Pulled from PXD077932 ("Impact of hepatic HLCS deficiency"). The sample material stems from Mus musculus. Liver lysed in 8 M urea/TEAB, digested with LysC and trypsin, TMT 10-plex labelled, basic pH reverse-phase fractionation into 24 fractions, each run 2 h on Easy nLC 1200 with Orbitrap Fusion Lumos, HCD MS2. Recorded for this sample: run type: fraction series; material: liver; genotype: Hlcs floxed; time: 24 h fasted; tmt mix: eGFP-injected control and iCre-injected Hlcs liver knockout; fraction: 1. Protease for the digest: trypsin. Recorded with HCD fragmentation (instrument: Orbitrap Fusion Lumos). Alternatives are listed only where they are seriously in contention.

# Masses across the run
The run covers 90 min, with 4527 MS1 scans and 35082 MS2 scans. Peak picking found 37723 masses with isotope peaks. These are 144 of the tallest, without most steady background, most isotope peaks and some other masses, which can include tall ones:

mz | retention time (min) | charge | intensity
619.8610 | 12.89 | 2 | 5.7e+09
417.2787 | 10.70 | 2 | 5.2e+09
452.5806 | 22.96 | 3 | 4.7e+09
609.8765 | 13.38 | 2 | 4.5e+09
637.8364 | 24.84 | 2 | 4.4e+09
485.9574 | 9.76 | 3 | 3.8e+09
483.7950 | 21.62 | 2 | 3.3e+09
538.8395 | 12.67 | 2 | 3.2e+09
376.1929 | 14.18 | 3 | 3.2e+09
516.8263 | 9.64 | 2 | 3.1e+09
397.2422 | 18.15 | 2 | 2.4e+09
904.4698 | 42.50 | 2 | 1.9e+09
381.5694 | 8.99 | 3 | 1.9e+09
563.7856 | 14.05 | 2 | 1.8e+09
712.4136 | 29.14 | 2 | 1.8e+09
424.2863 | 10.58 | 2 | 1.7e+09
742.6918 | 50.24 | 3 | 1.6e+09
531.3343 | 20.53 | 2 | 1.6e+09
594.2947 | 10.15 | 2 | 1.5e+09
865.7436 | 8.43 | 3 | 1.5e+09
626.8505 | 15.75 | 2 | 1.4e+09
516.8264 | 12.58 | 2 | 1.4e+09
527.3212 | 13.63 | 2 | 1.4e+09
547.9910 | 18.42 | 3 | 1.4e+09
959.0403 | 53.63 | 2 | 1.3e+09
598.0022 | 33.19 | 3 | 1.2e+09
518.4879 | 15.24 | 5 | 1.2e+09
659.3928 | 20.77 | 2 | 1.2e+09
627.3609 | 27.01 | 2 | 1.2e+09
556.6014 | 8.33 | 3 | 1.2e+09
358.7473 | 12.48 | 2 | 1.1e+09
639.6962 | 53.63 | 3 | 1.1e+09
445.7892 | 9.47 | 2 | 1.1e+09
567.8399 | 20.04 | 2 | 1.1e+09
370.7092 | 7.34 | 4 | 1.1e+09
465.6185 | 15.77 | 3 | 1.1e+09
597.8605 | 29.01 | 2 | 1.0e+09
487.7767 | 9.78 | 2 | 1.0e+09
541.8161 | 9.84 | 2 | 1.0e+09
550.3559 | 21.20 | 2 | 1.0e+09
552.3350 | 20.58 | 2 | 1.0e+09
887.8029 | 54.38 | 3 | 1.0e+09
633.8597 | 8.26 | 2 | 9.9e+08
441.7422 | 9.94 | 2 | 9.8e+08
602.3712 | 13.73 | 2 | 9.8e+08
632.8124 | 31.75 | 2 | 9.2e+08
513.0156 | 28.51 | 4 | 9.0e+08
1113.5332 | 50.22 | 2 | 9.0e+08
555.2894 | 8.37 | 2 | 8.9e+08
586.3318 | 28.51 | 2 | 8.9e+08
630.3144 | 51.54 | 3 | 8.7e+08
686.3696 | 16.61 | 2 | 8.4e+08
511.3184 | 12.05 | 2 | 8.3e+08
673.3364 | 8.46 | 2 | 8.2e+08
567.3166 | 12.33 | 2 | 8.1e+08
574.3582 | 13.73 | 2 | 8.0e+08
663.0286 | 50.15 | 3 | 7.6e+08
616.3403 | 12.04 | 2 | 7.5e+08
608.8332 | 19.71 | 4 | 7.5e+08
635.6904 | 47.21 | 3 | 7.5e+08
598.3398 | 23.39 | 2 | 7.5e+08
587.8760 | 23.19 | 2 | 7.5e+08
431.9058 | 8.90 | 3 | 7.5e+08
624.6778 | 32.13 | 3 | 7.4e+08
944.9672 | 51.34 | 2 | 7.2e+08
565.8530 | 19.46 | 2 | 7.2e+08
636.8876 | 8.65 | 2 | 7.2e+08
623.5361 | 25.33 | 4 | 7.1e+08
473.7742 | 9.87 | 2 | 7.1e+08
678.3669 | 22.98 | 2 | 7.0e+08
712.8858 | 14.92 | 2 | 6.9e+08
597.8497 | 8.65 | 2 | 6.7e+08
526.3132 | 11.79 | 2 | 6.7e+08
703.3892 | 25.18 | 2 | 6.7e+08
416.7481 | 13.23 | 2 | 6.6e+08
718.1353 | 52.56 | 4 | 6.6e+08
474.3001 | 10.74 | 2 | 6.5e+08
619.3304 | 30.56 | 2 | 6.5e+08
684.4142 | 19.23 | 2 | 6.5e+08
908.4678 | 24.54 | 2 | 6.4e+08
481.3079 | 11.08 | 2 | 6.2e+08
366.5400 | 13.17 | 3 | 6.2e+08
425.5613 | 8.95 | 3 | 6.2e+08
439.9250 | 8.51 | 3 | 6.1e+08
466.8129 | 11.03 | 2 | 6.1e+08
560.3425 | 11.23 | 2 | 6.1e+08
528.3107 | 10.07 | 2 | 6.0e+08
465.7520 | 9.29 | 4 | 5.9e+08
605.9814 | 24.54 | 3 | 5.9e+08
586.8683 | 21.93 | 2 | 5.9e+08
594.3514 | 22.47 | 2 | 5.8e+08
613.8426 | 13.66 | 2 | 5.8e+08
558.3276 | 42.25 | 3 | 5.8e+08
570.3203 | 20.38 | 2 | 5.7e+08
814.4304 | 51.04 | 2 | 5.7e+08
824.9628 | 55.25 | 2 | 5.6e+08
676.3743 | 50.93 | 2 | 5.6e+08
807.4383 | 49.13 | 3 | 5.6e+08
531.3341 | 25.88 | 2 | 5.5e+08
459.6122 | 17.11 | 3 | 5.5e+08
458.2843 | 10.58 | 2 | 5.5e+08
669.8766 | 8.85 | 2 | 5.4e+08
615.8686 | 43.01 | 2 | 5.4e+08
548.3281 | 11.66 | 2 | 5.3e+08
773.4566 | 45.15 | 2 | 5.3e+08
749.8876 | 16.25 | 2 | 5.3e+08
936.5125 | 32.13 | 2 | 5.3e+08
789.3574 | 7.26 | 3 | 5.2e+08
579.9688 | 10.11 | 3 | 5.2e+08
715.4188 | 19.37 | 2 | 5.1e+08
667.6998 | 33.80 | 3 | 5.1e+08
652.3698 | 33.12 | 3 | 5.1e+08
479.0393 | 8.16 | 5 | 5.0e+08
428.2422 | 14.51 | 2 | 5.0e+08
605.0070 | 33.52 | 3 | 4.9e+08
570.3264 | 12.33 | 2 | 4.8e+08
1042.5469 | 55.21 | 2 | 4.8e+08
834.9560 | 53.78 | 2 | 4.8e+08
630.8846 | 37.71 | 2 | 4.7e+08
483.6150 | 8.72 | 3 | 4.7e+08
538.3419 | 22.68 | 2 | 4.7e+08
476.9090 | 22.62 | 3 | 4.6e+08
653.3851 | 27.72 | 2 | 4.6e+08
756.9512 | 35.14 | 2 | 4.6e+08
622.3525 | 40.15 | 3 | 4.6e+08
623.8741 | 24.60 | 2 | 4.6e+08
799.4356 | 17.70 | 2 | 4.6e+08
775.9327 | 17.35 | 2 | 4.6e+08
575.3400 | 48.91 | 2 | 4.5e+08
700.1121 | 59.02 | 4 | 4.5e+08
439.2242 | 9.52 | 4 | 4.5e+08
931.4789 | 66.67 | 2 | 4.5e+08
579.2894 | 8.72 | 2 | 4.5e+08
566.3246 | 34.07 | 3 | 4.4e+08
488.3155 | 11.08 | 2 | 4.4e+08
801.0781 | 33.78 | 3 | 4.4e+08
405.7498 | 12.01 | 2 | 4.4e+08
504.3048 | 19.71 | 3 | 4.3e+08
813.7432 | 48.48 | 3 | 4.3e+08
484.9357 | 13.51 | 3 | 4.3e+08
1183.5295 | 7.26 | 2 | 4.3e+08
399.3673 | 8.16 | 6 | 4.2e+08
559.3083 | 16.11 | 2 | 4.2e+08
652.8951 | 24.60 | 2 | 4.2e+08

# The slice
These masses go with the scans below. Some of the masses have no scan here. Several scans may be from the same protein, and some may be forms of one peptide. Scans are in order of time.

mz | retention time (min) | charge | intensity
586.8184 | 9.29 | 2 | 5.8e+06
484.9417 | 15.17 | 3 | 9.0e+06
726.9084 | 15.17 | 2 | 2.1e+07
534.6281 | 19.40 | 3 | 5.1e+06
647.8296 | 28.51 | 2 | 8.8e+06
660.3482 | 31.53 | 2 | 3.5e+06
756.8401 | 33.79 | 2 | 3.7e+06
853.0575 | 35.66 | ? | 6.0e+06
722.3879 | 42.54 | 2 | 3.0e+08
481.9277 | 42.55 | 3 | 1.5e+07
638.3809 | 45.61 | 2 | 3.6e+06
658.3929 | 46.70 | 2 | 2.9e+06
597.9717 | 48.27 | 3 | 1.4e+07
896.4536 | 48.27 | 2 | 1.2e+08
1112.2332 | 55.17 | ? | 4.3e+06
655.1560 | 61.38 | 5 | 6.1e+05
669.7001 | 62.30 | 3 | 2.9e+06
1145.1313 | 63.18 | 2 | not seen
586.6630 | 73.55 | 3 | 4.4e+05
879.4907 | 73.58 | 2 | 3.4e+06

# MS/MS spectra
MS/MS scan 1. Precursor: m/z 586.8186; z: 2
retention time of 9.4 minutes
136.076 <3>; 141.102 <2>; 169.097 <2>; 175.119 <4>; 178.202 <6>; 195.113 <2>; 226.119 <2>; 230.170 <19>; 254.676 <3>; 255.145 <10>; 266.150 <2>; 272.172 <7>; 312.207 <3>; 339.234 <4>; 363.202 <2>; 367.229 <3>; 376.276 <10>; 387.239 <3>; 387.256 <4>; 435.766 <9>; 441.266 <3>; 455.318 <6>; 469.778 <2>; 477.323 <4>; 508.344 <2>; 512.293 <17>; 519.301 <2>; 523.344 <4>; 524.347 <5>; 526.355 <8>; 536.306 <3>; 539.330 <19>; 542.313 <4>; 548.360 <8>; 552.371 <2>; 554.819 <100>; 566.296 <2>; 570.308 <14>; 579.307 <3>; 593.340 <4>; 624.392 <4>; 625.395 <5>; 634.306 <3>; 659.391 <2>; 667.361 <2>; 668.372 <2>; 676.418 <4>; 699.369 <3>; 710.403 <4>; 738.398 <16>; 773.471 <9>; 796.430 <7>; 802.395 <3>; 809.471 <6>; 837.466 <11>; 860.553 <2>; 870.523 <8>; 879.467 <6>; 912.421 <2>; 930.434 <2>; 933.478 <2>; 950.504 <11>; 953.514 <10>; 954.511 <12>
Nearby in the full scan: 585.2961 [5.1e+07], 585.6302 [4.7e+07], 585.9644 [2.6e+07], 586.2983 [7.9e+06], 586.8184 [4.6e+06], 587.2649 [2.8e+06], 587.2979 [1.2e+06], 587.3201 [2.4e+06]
Assigned peaks:
y1: 175.12
y2: 272.17
y5: 539.33
y6: 668.37
y7: 796.43
b3: 634.31
b5: 802.40
y2-NH3: 255.15
b2-CH4SO: 441.27
b3-CH4SO: 570.31
b4-CH4SO: 667.36
b5-CH4SO: 738.40
b6-CH4SO: 837.47
prec-CH4SO 2+: 554.82
tag ion: 230.17
Proposed peptides:
* [TMT6plex]-M[Oxidation]QEPAVPR - 0.90
Protein: Acyl-CoA dehydrogenase family member 10 (Acad10, Q8K370)

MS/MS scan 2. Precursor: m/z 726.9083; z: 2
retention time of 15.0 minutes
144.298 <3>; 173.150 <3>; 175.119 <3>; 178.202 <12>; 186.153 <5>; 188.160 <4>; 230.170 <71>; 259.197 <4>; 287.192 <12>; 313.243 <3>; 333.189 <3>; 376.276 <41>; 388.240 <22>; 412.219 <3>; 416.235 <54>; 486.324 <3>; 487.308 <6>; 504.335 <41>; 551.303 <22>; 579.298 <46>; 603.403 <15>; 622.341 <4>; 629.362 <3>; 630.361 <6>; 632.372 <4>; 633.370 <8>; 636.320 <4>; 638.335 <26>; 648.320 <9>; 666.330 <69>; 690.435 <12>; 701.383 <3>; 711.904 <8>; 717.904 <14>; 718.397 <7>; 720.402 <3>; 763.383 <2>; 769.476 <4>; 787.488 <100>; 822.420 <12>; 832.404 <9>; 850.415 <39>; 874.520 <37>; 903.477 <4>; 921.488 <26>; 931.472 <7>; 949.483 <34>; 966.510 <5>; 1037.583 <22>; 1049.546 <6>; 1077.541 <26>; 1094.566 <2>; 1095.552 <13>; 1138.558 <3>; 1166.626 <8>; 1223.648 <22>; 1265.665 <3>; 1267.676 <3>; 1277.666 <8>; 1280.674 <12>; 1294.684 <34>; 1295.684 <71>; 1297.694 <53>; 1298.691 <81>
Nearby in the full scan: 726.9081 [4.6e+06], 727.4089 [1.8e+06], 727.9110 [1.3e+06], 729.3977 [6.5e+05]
Assigned peaks:
y1: 376.28
y2: 504.34
y3: 603.40
y4: 690.44
y5: 787.49
y6: 874.52
y7: 1037.58
y8: 1166.63
b1: 287.19
b2: 416.24
b3: 579.30
b4: 666.33
b5: 763.38
b6: 850.42
b7: 949.48
b8: 1077.54
y2-H2O: 486.32
y2-NH3: 487.31
y5-H2O: 769.48
b4-H2O: 648.32
b6-H2O: 832.40
b7-H2O: 931.47
a1: 259.20
a2: 388.24
a3: 551.30
a4: 638.34
a6: 822.42
a7: 921.49
a8: 1049.55
prec-H2O 2+: 717.90
prec-NH3 2+: 718.40
int. PSVQ: 412.22
tag ion: 230.17
Proposed peptides:
* [TMT6plex]-GEYSPSVQK[TMT6plex] - 0.99
Protein: Uricase (Uox, P25688)

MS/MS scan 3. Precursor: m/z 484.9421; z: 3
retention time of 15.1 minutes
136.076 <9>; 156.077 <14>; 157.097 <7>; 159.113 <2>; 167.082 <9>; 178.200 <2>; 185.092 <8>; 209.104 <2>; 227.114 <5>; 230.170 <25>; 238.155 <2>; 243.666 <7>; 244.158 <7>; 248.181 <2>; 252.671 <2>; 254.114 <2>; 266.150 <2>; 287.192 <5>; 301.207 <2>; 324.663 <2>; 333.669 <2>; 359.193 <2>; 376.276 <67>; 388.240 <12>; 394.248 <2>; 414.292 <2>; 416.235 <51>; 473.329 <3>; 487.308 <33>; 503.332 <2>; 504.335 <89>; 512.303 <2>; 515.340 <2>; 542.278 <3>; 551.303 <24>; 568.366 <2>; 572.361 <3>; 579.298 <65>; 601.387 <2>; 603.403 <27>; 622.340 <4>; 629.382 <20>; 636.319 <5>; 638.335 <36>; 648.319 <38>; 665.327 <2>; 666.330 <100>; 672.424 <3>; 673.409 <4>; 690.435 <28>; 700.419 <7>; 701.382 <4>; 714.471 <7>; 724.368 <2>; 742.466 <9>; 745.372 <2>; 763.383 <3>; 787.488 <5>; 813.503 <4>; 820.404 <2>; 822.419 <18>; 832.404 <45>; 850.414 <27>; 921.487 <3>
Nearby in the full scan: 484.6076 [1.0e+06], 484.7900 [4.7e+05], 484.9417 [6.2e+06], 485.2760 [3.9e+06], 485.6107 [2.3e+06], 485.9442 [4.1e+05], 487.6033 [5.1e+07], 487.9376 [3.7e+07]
Same neutral mass as scan 2, at another charge and at about the same time. Recurring here: that scan's b4, b5, b6, y1, y2, y3, y4 and y5.
Assigned peaks:
y1: 376.28
y2: 504.34
y2 2+: 252.67
y3: 603.40
y4: 690.44
y5: 787.49
y5 2+: 394.25
b1: 287.19
b2: 416.24
b3: 579.30
b4: 666.33
b5: 763.38
b6: 850.41
y2-NH3: 487.31
y2-NH3 2+: 244.16
y4-H2O: 672.42
y4-NH3: 673.41
b4-H2O: 648.32
b5-H2O: 745.37
b6-H2O: 832.40
a2: 388.24
a3: 551.30
a4: 638.34
a6: 822.42
int. SP-CO: 157.10
int. SP-H2O: 167.08
int. SP: 185.09
Y immonium: 136.08
tag ion: 230.17
Proposed peptides:
* [TMT6plex]-GEYSPSVQK[TMT6plex] - 0.99
Protein: Uricase (Uox, P25688)

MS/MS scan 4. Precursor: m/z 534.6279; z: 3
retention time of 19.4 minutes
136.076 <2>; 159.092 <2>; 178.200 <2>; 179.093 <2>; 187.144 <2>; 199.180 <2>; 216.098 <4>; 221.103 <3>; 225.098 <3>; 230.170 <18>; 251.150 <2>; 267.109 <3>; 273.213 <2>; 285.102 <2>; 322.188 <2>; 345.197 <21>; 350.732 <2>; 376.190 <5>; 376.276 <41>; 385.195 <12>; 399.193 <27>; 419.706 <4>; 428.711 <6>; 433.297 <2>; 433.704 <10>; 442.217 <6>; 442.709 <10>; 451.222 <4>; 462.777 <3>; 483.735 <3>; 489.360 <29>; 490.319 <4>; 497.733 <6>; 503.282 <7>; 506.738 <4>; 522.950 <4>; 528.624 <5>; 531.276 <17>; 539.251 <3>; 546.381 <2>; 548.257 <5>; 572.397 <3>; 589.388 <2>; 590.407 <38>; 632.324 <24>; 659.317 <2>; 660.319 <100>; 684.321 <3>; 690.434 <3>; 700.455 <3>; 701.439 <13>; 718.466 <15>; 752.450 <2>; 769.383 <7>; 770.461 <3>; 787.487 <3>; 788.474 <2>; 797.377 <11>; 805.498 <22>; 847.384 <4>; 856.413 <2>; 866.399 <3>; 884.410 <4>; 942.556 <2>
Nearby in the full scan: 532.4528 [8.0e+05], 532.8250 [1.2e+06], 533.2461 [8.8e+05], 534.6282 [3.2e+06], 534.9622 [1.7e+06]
Assigned peaks:
y1: 376.28
y2: 489.36
y3: 590.41
y4: 718.47
y5: 805.50
y6: 942.56
b1: 345.20
b2: 531.28
b3: 660.32
b4: 797.38
b4 2+: 399.19
b5: 884.41
b5 2+: 442.71
b6 2+: 506.74
y3-H2O: 572.40
y4-H2O: 700.46
y4-NH3: 701.44
y4-H2O 2+: 350.73
y5-H2O: 787.49
y5-NH3: 788.47
y6-H2O 2+: 462.78
b5-H2O: 866.40
b5-H2O 2+: 433.70
b6-H2O 2+: 497.73
b7-H2O 2+: 548.26
a2: 503.28
a3: 632.32
a4: 769.38
a5: 856.41
prec-H2O 3+: 528.62
int. SQ: 216.10
int. HS: 225.10
int. EH: 267.11
W immonium: 159.09
tag ion: 230.17
Proposed peptides:
* [TMT6plex]-DWEHSQTLK[TMT6plex] - 0.99
Protein: Macrophage scavenger receptor types I and II (Msr1, P30204)

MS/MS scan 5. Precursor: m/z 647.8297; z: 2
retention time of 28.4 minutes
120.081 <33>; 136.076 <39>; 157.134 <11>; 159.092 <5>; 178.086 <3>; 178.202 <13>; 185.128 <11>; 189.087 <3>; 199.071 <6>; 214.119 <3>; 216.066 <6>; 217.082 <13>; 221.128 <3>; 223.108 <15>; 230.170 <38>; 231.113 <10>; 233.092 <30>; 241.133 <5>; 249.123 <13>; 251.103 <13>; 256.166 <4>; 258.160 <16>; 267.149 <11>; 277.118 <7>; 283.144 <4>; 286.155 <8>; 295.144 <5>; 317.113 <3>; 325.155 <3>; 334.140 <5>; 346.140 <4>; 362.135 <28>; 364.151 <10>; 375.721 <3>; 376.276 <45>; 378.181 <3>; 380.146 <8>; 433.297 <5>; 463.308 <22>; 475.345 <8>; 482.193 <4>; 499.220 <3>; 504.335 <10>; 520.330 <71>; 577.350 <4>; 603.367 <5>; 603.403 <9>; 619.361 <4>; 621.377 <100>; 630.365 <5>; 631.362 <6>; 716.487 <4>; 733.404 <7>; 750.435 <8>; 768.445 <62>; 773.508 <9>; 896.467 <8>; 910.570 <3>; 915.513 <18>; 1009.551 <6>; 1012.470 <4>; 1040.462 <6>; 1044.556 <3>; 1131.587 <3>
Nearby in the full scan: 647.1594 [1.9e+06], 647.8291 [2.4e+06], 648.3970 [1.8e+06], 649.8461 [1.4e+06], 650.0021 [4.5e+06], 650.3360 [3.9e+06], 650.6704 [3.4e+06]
Assigned peaks:
y1: 376.28
y2: 463.31
y3: 520.33
y4: 621.38
y5: 768.45
y6: 915.51
y7: 1044.56
y8: 1131.59
b2: 251.10
b3: 380.15
y4-H2O: 603.37
y5-H2O: 750.44
y5-H2O 2+: 375.72
b2-H2O: 233.09
b3-H2O: 362.14
a2: 223.11
int. SE-CO: 189.09
int. SE-H2O: 199.07
int. SE: 217.08
int. FT-CO: 221.13
int. FT-H2O: 231.11
int. FT: 249.12
int. FF-CO: 267.15
int. EF: 277.12
int. FF: 295.14
int. SEF-H2O: 346.14
int. SEF: 364.15
F immonium: 120.08
Y immonium: 136.08
tag ion: 230.17
Proposed peptides:
* YSEFFTGSK[TMT6plex] - 0.99
Protein: 45 kDa calcium-binding protein (Sdf4, Q61112)

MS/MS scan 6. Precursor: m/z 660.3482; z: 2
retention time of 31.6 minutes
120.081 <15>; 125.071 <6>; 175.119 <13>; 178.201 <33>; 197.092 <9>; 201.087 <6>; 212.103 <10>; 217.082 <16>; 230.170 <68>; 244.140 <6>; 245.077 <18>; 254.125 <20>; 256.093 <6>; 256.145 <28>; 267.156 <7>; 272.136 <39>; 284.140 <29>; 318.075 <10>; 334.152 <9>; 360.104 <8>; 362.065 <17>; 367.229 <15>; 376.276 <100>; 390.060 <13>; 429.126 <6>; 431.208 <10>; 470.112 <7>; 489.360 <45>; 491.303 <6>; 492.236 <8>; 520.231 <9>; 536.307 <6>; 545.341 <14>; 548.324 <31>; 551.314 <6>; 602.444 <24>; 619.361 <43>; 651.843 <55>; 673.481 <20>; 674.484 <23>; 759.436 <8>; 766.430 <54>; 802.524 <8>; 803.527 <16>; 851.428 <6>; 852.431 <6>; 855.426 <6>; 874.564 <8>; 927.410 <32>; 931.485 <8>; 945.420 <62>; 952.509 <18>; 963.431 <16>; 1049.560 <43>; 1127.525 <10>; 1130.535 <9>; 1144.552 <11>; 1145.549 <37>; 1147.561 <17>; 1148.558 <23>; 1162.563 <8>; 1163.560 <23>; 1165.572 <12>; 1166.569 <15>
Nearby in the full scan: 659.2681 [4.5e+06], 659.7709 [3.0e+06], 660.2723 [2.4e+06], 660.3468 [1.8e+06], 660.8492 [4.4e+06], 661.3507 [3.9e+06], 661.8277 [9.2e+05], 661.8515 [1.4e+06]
Assigned peaks:
y1: 376.28
y2: 489.36
y3: 602.44
y4: 673.48
y5: 802.52
b2: 245.08
b3: 360.10
b4-H2O: 429.13
a2: 217.08
tag ion: 230.17
Proposed peptides:
* DEDSAEALLK[TMT6plex] - 0.99
Protein: Spectrin alpha chain, non-erythrocytic 1 (Sptan1, P16546)

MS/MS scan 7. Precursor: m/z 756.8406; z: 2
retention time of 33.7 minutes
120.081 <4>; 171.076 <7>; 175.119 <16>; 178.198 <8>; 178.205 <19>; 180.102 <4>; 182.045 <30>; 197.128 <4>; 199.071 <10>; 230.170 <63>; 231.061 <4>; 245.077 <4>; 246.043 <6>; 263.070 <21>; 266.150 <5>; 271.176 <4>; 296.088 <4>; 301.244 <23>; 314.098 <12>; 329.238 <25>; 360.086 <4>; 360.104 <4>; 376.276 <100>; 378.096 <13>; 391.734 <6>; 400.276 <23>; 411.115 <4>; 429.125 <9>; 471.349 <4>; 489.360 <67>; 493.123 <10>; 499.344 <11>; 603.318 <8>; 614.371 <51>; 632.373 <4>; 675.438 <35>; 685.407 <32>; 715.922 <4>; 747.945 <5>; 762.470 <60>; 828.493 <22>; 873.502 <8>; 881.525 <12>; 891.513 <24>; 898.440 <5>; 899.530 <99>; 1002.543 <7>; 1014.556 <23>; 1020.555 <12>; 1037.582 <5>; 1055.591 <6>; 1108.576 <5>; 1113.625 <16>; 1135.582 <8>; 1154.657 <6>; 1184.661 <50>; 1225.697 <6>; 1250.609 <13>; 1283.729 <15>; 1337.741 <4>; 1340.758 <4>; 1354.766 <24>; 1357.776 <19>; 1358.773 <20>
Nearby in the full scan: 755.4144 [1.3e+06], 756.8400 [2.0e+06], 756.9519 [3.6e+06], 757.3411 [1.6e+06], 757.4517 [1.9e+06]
Assigned peaks:
y1: 376.28
y2: 489.36
y3: 675.44
y4: 762.47
y5: 891.51
y6: 1020.56
y7: 1135.58
y8: 1250.61
b2: 263.07
b3: 378.10
b4: 493.12
y2-H2O: 471.35
y5-H2O: 873.50
y6-H2O: 1002.54
b2-CH4SO: 199.07
b3-CH4SO: 314.10
b3-H2O: 360.09
b4-CH4SO: 429.13
int. DDE: 360.10
tag ion: 230.17
Proposed peptides:
* DM[Oxidation]DDEESWIK[TMT6plex] - 0.99
Protein: Spectrin alpha chain, non-erythrocytic 1 (Sptan1, P16546)

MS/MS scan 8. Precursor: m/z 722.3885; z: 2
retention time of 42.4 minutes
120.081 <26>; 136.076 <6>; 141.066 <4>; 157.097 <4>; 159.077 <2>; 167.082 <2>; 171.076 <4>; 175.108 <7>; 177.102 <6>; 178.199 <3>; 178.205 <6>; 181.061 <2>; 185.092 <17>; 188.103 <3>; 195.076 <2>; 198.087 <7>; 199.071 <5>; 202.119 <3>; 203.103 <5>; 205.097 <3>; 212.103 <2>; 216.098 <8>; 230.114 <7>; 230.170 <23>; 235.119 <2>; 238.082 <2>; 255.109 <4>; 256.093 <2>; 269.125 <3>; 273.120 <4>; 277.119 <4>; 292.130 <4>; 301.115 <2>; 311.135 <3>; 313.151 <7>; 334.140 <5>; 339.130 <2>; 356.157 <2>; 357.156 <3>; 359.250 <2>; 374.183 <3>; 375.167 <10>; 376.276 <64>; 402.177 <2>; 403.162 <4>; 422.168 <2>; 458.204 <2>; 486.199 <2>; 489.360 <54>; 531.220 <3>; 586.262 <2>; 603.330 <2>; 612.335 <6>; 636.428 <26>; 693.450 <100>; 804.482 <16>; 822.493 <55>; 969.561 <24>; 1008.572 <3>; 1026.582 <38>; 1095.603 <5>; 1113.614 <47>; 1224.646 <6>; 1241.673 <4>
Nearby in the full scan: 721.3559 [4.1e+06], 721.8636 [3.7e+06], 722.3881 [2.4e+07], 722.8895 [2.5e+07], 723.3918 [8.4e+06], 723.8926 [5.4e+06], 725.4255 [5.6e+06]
Assigned peaks:
y1: 376.28
y2: 489.36
y3: 636.43
y4: 693.45
y5: 822.49
y6: 969.56
y7: 1026.58
y8: 1113.61
y9: 1241.67
b2: 203.10
y1-NH3: 359.25
y5-H2O: 804.48
y7-H2O: 1008.57
y8-H2O: 1095.60
y9-NH3: 1224.65
y9-H2O 2+: 612.34
b2-H2O: 185.09
b3-H2O: 313.15
a2: 175.11
int. GF-CO: 177.10
int. QS-CO: 188.10
int. QS-H2O: 198.09
int. TQ-CO: 202.12
int. GF: 205.10
int. TQ-H2O: 212.10
int. QS: 216.10
int. TQ: 230.11
int. QSG-H2O: 255.11
int. QSG: 273.12
int. FE: 277.12
int. SGF: 292.13
int. GFE: 334.14
F immonium: 120.08
tag ion: 230.17
Proposed peptides:
* TTQSGFEGFLK[TMT6plex] - 0.99
Protein: Uricase (Uox, P25688)

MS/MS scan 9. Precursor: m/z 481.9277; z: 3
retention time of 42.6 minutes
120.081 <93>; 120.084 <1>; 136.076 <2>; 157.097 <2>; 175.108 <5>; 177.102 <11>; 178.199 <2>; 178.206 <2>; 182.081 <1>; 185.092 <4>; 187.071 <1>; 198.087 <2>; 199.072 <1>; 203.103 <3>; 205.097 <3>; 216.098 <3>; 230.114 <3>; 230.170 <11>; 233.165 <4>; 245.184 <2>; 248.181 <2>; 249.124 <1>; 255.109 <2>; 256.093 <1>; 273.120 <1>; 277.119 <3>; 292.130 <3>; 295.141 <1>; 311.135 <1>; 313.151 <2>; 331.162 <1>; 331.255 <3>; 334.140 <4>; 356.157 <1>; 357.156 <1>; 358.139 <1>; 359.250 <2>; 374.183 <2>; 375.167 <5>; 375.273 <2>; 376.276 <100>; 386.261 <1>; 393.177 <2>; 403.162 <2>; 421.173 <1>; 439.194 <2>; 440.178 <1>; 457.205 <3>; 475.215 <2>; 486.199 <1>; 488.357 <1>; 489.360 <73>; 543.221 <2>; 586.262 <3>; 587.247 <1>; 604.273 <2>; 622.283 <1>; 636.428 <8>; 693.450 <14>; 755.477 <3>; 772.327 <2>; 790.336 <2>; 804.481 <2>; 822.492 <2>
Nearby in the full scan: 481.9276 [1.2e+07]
The same neutral mass as scan 8, at another charge and at about the same time. Recurring here: that scan's b2, y1, y2, y3, y4 and y5.
Assigned peaks:
y1: 376.28
y2: 489.36
y2 2+: 245.18
y3: 636.43
y4: 693.45
y5: 822.49
b2: 203.10
b3: 331.16
b5: 475.22
b6: 622.28
y1-NH3: 359.25
y5-H2O: 804.48
b2-H2O: 185.09
b3-H2O: 313.15
b5-H2O: 457.21
b6-H2O: 604.27
b8-H2O: 790.34
a2: 175.11
int. GF-CO: 177.10
int. EG: 187.07
int. QS-H2O: 198.09
int. GF: 205.10
int. QS: 216.10
int. TQ: 230.11
int. FE-CO: 249.12
int. QSG-H2O: 255.11
int. QSG: 273.12
int. FE: 277.12
int. SGF: 292.13
int. GFE: 334.14
int. SGFE: 421.17
F immonium: 120.08
tag ion: 230.17
Proposed peptides:
* TTQSGFEGFLK[TMT6plex] - 0.99
Protein: Uricase (Uox, P25688)

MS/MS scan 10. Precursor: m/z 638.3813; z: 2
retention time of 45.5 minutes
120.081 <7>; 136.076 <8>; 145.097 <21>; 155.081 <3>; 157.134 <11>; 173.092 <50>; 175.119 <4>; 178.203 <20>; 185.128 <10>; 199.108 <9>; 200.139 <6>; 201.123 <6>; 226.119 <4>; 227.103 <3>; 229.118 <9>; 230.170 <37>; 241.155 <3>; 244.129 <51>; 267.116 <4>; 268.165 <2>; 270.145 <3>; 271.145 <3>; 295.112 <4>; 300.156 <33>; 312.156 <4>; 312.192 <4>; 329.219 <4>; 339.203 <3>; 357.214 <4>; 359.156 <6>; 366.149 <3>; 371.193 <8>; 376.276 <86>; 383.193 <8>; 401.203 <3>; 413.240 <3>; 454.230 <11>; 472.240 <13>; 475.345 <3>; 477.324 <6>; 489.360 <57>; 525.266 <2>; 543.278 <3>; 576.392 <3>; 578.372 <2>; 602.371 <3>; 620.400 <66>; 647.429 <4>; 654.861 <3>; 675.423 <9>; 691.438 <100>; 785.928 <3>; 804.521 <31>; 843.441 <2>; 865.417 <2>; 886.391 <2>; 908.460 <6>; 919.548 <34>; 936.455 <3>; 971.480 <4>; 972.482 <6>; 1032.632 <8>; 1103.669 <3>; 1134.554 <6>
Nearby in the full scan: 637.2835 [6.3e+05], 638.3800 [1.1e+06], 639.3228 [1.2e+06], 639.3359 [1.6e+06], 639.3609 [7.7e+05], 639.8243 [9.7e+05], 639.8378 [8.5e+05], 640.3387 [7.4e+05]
Assigned peaks:
y1: 376.28
y2: 489.36
y3: 620.40
y4: 691.44
y5: 804.52
y6: 919.55
y7: 1032.63
y8: 1103.67
b2: 173.09
b3: 244.13
b4: 357.21
b5: 472.24
b2-H2O: 155.08
b3-H2O: 226.12
b4-H2O: 339.20
b5-H2O: 454.23
a2: 145.10
a4: 329.22
int. AL-CO: 157.13
int. AL: 185.13
int. LD-CO: 201.12
int. LD: 229.12
int. ALD: 300.16
int. AALD: 371.19
int. ALDI: 413.24
tag ion: 230.17
Proposed peptides:
* TAALDIAMIK[TMT6plex] - 0.99
Protein: Acyl-CoA dehydrogenase family member 10 (Acad10, Q8K370)

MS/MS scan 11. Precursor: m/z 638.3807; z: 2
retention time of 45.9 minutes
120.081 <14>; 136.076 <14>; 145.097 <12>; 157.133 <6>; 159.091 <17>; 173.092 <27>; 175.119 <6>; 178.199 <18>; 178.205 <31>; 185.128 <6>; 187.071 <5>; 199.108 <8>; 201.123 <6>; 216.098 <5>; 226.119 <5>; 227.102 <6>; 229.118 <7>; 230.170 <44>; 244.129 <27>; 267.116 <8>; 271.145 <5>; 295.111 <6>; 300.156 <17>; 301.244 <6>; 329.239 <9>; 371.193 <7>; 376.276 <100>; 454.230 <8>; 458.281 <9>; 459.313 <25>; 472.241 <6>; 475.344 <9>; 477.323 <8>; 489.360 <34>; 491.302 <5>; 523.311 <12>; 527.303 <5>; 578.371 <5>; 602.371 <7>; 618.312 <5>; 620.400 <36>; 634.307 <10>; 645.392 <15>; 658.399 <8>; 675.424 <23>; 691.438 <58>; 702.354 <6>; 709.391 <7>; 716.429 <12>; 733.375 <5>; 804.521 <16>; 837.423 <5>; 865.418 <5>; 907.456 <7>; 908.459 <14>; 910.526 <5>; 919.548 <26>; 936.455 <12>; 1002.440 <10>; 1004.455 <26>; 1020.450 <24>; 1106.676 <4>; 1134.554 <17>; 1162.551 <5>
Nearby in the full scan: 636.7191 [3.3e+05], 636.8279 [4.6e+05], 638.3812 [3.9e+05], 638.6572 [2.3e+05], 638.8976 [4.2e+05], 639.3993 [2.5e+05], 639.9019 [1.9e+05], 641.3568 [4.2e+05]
The same precursor as scan 10 and at about the same time. Shared peaks include that scan's b3, b5, y1, y2, y3, y4, y5 and y6.
Assigned peaks:
y1: 376.28
y2: 489.36
y3: 620.40
y4: 691.44
y5: 804.52
y6: 919.55
b2: 173.09
b3: 244.13
b5: 472.24
b3-H2O: 226.12
b5-H2O: 454.23
a2: 145.10
int. ALD: 300.16
int. AALD: 371.19
tag ion: 230.17
Proposed peptides:
* TAALDIAMIK[TMT6plex] - 0.99
Protein: Acyl-CoA dehydrogenase family member 10 (Acad10, Q8K370)

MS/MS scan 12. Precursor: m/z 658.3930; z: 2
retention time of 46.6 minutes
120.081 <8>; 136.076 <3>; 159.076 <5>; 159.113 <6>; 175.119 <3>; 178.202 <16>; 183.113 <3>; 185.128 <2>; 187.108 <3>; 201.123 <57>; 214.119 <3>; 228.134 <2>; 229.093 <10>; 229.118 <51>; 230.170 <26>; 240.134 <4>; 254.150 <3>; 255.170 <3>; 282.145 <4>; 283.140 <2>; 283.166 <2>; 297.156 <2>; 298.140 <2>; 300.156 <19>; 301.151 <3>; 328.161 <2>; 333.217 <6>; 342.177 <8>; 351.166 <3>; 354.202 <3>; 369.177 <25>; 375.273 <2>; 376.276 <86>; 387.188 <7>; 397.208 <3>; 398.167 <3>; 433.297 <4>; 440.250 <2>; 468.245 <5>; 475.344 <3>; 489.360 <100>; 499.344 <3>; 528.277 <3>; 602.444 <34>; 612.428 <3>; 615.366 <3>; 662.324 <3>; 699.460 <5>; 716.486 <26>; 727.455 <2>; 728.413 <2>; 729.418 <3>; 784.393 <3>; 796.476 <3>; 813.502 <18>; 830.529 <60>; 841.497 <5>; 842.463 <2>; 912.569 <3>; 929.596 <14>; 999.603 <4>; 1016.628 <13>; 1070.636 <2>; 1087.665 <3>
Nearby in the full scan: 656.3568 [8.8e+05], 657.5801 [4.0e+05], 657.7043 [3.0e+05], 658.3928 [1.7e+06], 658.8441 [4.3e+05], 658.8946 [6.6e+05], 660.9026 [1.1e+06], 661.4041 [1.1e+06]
Assigned peaks:
y1: 376.28
y2: 489.36
y3: 602.44
y4: 716.49
y5: 830.53
y6: 929.60
y7: 1016.63
y8: 1087.67
b2: 229.12
b3: 300.16
b4: 387.19
y4-NH3: 699.46
y5-NH3: 813.50
y6-NH3: 912.57
y7-NH3: 999.60
y8-NH3: 1070.64
b3-H2O: 282.15
b4-H2O: 369.18
b5-H2O: 468.25
a2: 201.12
int. AS: 159.08
int. SV-CO: 159.11
int. LA: 185.13
int. SV: 187.11
int. VN: 214.12
int. NL: 228.13
int. NN: 229.09
int. SVN-H2O: 283.14
int. SVN: 301.15
int. VNN: 328.16
int. NNL: 342.18
tag ion: 230.17
Proposed peptides:
* DLASVNNLLK[TMT6plex] - 0.99
Protein: Spectrin alpha chain, non-erythrocytic 1 (Sptan1, P16546)

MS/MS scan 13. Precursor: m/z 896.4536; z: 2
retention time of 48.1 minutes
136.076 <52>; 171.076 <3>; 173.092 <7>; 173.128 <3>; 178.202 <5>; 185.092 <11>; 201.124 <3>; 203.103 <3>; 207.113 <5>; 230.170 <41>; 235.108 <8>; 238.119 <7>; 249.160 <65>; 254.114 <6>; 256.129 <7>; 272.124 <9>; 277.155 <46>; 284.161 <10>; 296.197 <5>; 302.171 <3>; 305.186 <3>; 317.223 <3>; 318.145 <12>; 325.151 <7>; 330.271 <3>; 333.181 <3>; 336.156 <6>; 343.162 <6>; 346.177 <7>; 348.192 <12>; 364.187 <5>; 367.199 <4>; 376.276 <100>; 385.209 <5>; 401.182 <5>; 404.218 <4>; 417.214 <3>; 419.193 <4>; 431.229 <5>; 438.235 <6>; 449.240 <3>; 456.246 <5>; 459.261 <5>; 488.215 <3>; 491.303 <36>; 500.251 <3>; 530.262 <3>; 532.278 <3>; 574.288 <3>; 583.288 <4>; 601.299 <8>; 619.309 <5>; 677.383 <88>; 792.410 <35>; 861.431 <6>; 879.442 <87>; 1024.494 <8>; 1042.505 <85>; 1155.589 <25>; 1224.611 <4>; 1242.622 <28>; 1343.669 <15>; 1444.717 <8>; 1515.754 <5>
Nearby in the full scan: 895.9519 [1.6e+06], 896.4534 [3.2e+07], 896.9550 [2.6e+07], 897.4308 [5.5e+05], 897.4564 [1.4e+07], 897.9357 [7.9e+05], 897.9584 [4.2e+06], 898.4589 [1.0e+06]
Assigned peaks:
y1: 376.28
y2: 491.30
y3: 677.38
y4: 792.41
y5: 879.44
y6: 1042.51
y7: 1155.59
y8: 1242.62
y9: 1343.67
y10: 1444.72
y11: 1515.75
b2: 277.16
b3: 348.19
b4: 449.24
y5-H2O: 861.43
y6-H2O: 1024.49
y8-H2O: 1224.61
b4-H2O: 431.23
b5-H2O: 532.28
b6-H2O: 619.31
a2: 249.16
int. AT: 173.09
int. SL-CO: 173.13
int. TT-H2O: 185.09
int. SL: 201.12
int. TT: 203.10
int. YA-CO: 207.11
int. YA: 235.11
int. TSL-H2O: 284.16
int. TSL: 302.17
int. YAT-H2O: 318.15
int. YAT: 336.16
int. SLY-H2O: 346.18
int. SLY: 364.19
Y immonium: 136.08
tag ion: 230.17
Proposed peptides:
* LYATTSLYSDWDK[TMT6plex] - 0.99
Protein: Selenium-binding protein 2 (Selenbp2, Q63836)

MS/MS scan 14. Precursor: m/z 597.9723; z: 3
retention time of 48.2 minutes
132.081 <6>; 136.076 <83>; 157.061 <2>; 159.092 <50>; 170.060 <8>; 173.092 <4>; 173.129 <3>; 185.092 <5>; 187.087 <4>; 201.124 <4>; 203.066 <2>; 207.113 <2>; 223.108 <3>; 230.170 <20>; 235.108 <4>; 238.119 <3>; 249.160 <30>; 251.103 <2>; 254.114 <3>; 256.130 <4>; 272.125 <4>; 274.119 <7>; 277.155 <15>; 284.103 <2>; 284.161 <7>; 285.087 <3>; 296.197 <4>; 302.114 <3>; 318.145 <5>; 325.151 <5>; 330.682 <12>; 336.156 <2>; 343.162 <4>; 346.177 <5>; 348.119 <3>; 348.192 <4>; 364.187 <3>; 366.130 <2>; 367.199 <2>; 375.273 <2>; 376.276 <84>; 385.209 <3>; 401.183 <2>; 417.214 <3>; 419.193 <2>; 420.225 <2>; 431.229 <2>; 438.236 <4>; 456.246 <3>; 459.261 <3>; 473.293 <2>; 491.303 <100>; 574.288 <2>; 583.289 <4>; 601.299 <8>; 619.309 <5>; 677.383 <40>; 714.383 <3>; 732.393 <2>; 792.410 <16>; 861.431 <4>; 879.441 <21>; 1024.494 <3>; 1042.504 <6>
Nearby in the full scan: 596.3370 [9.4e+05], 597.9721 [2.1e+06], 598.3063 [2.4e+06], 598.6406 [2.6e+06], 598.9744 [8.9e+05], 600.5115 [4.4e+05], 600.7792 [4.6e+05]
The same neutral mass as scan 13, in a different charge state and at about the same time. The peaks in common include scan 13's b2, b3, y1, y2, y3, y4, y5 and y6.
Assigned peaks:
y1: 376.28
y2: 491.30
y3: 677.38
y4: 792.41
y5: 879.44
y6: 1042.50
b2: 277.16
b3: 348.19
y2-H2O: 473.29
y3-NH3 2+: 330.68
y5-H2O: 861.43
y6-H2O: 1024.49
b4-H2O: 431.23
b6-H2O: 619.31
b7-H2O: 732.39
a2: 249.16
int. AT: 173.09
int. SL-CO: 173.13
int. SL: 201.12
int. SD: 203.07
int. YA-CO: 207.11
int. YS-CO: 223.11
int. YA: 235.11
int. YS: 251.10
int. DW-CO: 274.12
int. DW: 302.11
int. YAT-H2O: 318.15
int. YAT: 336.16
int. SLY-H2O: 346.18
int. YSD-H2O: 348.12
int. SLY: 364.19
int. YSD: 366.13
Y immonium: 136.08
W immonium: 159.09
tag ion: 230.17
Proposed peptides:
* LYATTSLYSDWDK[TMT6plex] - 0.99
Protein: Selenium-binding protein 2 (Selenbp2, Q63836)

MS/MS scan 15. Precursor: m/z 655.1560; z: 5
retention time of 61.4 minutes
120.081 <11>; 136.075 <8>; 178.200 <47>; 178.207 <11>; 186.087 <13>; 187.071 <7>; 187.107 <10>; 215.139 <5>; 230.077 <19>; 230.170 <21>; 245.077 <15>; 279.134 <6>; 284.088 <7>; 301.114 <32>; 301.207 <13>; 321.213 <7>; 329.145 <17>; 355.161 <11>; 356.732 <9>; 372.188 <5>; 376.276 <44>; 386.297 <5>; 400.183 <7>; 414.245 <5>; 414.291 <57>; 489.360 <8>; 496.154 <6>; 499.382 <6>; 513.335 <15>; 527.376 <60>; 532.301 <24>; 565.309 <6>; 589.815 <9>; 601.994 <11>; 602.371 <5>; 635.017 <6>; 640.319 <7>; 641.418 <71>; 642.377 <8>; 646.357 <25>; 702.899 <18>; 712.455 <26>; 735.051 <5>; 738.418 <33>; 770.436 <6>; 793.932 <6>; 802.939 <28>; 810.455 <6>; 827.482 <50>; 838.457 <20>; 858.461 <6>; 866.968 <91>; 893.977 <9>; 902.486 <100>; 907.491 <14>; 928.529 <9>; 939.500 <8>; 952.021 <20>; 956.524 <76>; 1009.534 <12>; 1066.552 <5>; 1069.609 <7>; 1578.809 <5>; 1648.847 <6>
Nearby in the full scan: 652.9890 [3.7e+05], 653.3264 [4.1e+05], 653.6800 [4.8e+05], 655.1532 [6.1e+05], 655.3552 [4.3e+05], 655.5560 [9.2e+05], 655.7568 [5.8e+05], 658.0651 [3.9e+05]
Assigned peaks:
y1: 376.28
y2: 513.34
y3: 642.38
y4: 770.44
y5: 907.49
y6 2+: 532.30
y7 2+: 589.82
y8 2+: 646.36
y9 2+: 702.90
y10 2+: 738.42
y11 2+: 802.94
y12 2+: 838.46
y13 2+: 866.97
y14 2+: 902.49
y14 3+: 601.99
y15 2+: 952.02
y15 3+: 635.02
y16 2+: 1009.53
y17 2+: 1066.55
y18 3+: 735.05
b1: 301.21
b2: 414.29
b3: 527.38
b4: 641.42
b5: 712.46
b6: 827.48
b7: 956.52
b8: 1069.61
y11-H2O 2+: 793.93
y13-NH3 2+: 858.46
y14-NH3 2+: 893.98
b6-NH3: 810.46
b7-NH3: 939.50
a2: 386.30
a3: 499.38
a7: 928.53
int. NA: 186.09
int. AD: 187.07
int. ND: 230.08
int. DE: 245.08
int. NAD: 301.11
int. NDV: 329.15
int. ANDV: 400.18
tag ion: 230.17
Proposed peptides:
* [TMT6plex]-ALINADELANDVAGAEALLDRHQEHK[TMT6plex] - 0.99
Protein: Spectrin alpha chain, non-erythrocytic 1 (Sptan1, P16546)

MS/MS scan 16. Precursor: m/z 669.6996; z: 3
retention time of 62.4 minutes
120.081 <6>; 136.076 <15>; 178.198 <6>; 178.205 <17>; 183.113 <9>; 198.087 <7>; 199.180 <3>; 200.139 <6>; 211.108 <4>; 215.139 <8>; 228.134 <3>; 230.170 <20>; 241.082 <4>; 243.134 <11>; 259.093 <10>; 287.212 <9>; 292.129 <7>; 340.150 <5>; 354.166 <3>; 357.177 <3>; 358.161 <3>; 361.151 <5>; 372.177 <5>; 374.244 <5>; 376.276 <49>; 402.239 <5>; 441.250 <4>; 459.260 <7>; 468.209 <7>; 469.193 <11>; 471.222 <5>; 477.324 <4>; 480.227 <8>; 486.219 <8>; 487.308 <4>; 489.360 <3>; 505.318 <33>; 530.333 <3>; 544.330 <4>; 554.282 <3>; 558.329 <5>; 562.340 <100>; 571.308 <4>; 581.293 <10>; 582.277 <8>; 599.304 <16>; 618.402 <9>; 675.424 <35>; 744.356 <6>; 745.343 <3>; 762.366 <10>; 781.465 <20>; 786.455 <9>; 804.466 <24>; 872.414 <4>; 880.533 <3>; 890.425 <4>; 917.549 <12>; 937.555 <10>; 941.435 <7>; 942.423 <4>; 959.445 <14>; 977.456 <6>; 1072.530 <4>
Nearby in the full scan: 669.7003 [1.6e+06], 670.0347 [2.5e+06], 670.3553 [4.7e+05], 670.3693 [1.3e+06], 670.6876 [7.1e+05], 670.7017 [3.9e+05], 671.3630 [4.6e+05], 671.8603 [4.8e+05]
Assigned peaks:
y1: 376.28
y2: 505.32
y3: 562.34
y4: 675.42
y5: 804.47
y6: 917.55
b2: 228.13
b3: 357.18
b4: 486.22
b5: 599.30
b6: 762.37
b7: 890.43
b8: 977.46
y2-H2O: 487.31
y3-H2O: 544.33
y5-H2O: 786.46
b2-NH3: 211.11
b3-NH3: 340.15
b4-H2O: 468.21
b4-NH3: 469.19
b5-H2O: 581.29
b5-NH3: 582.28
b6-H2O: 744.36
b6-NH3: 745.34
b7-H2O: 872.41
b8-H2O: 959.45
b9-H2O: 1072.53
a2: 200.14
a5: 571.31
int. EL-CO: 215.14
int. EE-H2O: 241.08
int. EL: 243.13
int. EE: 259.09
int. YQ: 292.13
int. EEL-H2O: 354.17
int. VEE: 358.16
int. EEL: 372.18
Y immonium: 136.08
tag ion: 230.17
Proposed peptides:
* QVEELYQSLLELGEK[TMT6plex] - 0.99
Protein: Spectrin alpha chain, non-erythrocytic 1 (Sptan1, P16546)

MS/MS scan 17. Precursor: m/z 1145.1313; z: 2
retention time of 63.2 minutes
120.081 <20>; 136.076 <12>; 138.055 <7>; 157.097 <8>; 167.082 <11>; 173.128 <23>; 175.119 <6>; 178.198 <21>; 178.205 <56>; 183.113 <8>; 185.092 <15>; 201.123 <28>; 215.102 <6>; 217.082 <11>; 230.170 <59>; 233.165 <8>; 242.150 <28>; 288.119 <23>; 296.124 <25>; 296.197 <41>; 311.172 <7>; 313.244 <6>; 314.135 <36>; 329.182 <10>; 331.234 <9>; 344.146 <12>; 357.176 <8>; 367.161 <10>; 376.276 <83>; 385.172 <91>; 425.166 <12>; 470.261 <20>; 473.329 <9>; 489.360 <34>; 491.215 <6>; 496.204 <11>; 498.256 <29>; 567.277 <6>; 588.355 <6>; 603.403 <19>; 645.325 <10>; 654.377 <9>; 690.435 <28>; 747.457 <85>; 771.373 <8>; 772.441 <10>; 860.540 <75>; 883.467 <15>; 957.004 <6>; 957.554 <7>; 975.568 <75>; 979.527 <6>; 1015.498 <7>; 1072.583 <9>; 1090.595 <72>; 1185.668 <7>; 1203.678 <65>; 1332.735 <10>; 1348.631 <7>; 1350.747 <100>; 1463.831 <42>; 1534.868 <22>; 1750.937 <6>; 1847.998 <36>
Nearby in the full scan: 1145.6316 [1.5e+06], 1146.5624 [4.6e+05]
Assigned peaks:
y1: 376.28
y2: 489.36
y3: 603.40
y4: 690.44
y5: 747.46
y6: 860.54
y7: 975.57
y8: 1090.60
y9: 1203.68
y10: 1350.75
y11: 1463.83
y12: 1534.87
y14: 1750.94
y15: 1848.00
b2: 201.12
y7-H2O: 957.55
y8-H2O: 1072.58
y9-H2O: 1185.67
y10-H2O: 1332.74
y16-H2O 2+: 979.53
b2-H2O: 183.11
b3-H2O: 296.20
a2: 173.13
int. PS-CO: 157.10
int. PS-H2O: 167.08
int. PS: 185.09
int. SE: 217.08
int. LQ: 242.15
int. SEA: 288.12
int. PSE-H2O: 296.12
int. SLQ-H2O: 311.17
int. PSE: 314.14
int. SLQ: 329.18
int. LDD: 344.15
int. PSEA: 385.17
int. FLDD: 491.22
int. PSEAI: 498.26
int. PSEAIF: 645.33
F immonium: 120.08
tag ion: 230.17
Proposed peptides:
* LSLQPSEAIFLDDLGSNLK[TMT6plex] - 0.99
Protein: Acyl-CoA dehydrogenase family member 10 (Acad10, Q8K370)

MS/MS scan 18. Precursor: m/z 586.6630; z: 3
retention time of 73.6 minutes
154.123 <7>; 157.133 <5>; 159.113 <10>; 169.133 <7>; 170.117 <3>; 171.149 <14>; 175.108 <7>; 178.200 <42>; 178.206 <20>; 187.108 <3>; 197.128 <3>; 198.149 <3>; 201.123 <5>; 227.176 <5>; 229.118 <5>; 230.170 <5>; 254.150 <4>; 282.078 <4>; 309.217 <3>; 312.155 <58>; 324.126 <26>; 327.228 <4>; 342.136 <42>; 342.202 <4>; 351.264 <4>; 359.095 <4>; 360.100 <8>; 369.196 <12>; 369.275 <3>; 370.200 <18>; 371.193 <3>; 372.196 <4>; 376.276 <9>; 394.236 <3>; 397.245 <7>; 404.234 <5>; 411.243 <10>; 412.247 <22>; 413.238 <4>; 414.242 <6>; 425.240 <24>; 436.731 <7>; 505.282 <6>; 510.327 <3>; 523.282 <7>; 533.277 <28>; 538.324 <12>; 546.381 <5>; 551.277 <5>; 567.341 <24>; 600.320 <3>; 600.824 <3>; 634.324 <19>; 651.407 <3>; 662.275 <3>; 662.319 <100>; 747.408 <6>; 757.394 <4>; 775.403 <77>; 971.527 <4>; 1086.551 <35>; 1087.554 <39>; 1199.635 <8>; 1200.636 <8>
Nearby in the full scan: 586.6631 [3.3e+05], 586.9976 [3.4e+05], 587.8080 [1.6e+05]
Assigned peaks:
y2: 175.11
b2: 404.23
b3: 533.28
b4: 662.32
b5: 775.40
b7: 971.53
b8: 1086.55
b9: 1199.64
b5-H2O: 757.39
a3: 505.28
a4: 634.32
a5: 747.41
int. PVD: 312.16
int. DII: 342.20
int. LPVD: 425.24
int. PVDII: 538.32
int. PVDIIL: 651.41
tag ion: 230.17
b8 M+1: 1087.55
b9 M+1: 1200.64
Proposed peptides:
* [TMT6plex]-SSEELPVDIILASVG - 0.99
Protein: Coatomer subunit gamma-1 (Copg1, Q9QZE5)

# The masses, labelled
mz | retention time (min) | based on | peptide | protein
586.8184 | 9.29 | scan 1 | [TMT6plex]-M[Oxidation]QEPAVPR | Acad10
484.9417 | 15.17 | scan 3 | [TMT6plex]-GEYSPSVQK[TMT6plex] | Uox
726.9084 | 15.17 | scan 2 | [TMT6plex]-GEYSPSVQK[TMT6plex] | Uox
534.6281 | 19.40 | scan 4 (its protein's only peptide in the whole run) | [TMT6plex]-DWEHSQTLK[TMT6plex] | Msr1 (rests on one peptide)
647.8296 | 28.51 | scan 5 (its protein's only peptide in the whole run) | YSEFFTGSK[TMT6plex] | Sdf4 (rests on one peptide)
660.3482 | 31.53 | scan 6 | DEDSAEALLK[TMT6plex] | Sptan1
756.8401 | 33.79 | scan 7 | DM[Oxidation]DDEESWIK[TMT6plex] | Sptan1
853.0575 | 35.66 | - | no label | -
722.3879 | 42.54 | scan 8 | TTQSGFEGFLK[TMT6plex] | Uox
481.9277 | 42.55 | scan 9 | TTQSGFEGFLK[TMT6plex] | Uox
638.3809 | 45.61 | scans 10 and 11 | TAALDIAMIK[TMT6plex] | Acad10
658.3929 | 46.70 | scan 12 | DLASVNNLLK[TMT6plex] | Sptan1
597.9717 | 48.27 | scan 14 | LYATTSLYSDWDK[TMT6plex] | Selenbp2
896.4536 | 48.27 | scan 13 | LYATTSLYSDWDK[TMT6plex] | Selenbp2
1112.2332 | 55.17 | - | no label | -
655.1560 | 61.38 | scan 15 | [TMT6plex]-ALINADELANDVAGAEALLDRHQEHK[TMT6plex] | Sptan1
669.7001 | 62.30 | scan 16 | QVEELYQSLLELGEK[TMT6plex] | Sptan1
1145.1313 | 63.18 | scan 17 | LSLQPSEAIFLDDLGSNLK[TMT6plex] | Acad10
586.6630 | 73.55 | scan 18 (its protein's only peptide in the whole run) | [TMT6plex]-SSEELPVDIILASVG | Copg1 (rests on one peptide)
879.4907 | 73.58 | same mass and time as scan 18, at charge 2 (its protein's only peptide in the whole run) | [TMT6plex]-SSEELPVDIILASVG | Copg1 (rests on one peptide)

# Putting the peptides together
- Scans 1, 10, 11 and 17: 3 peptides of Acyl-CoA dehydrogenase family member 10 (Acad10, Q8K370). These scans cover residues 201-219, 988-997 and 1061-1068 of its 1069 residues.
- Scans 2, 3, 8 and 9: 2 peptides of Uricase (Uox, P25688). These scans cover residues 165-175 and 228-236 of its 303 residues.
- Scans 6, 7, 12, 15 and 16: 5 peptides of Spectrin alpha chain, non-erythrocytic 1 (Sptan1, P16546). These scans cover residues 382-407, 921-930, 1068-1082, 1689-1698 and 1772-1781 of its 2472 residues.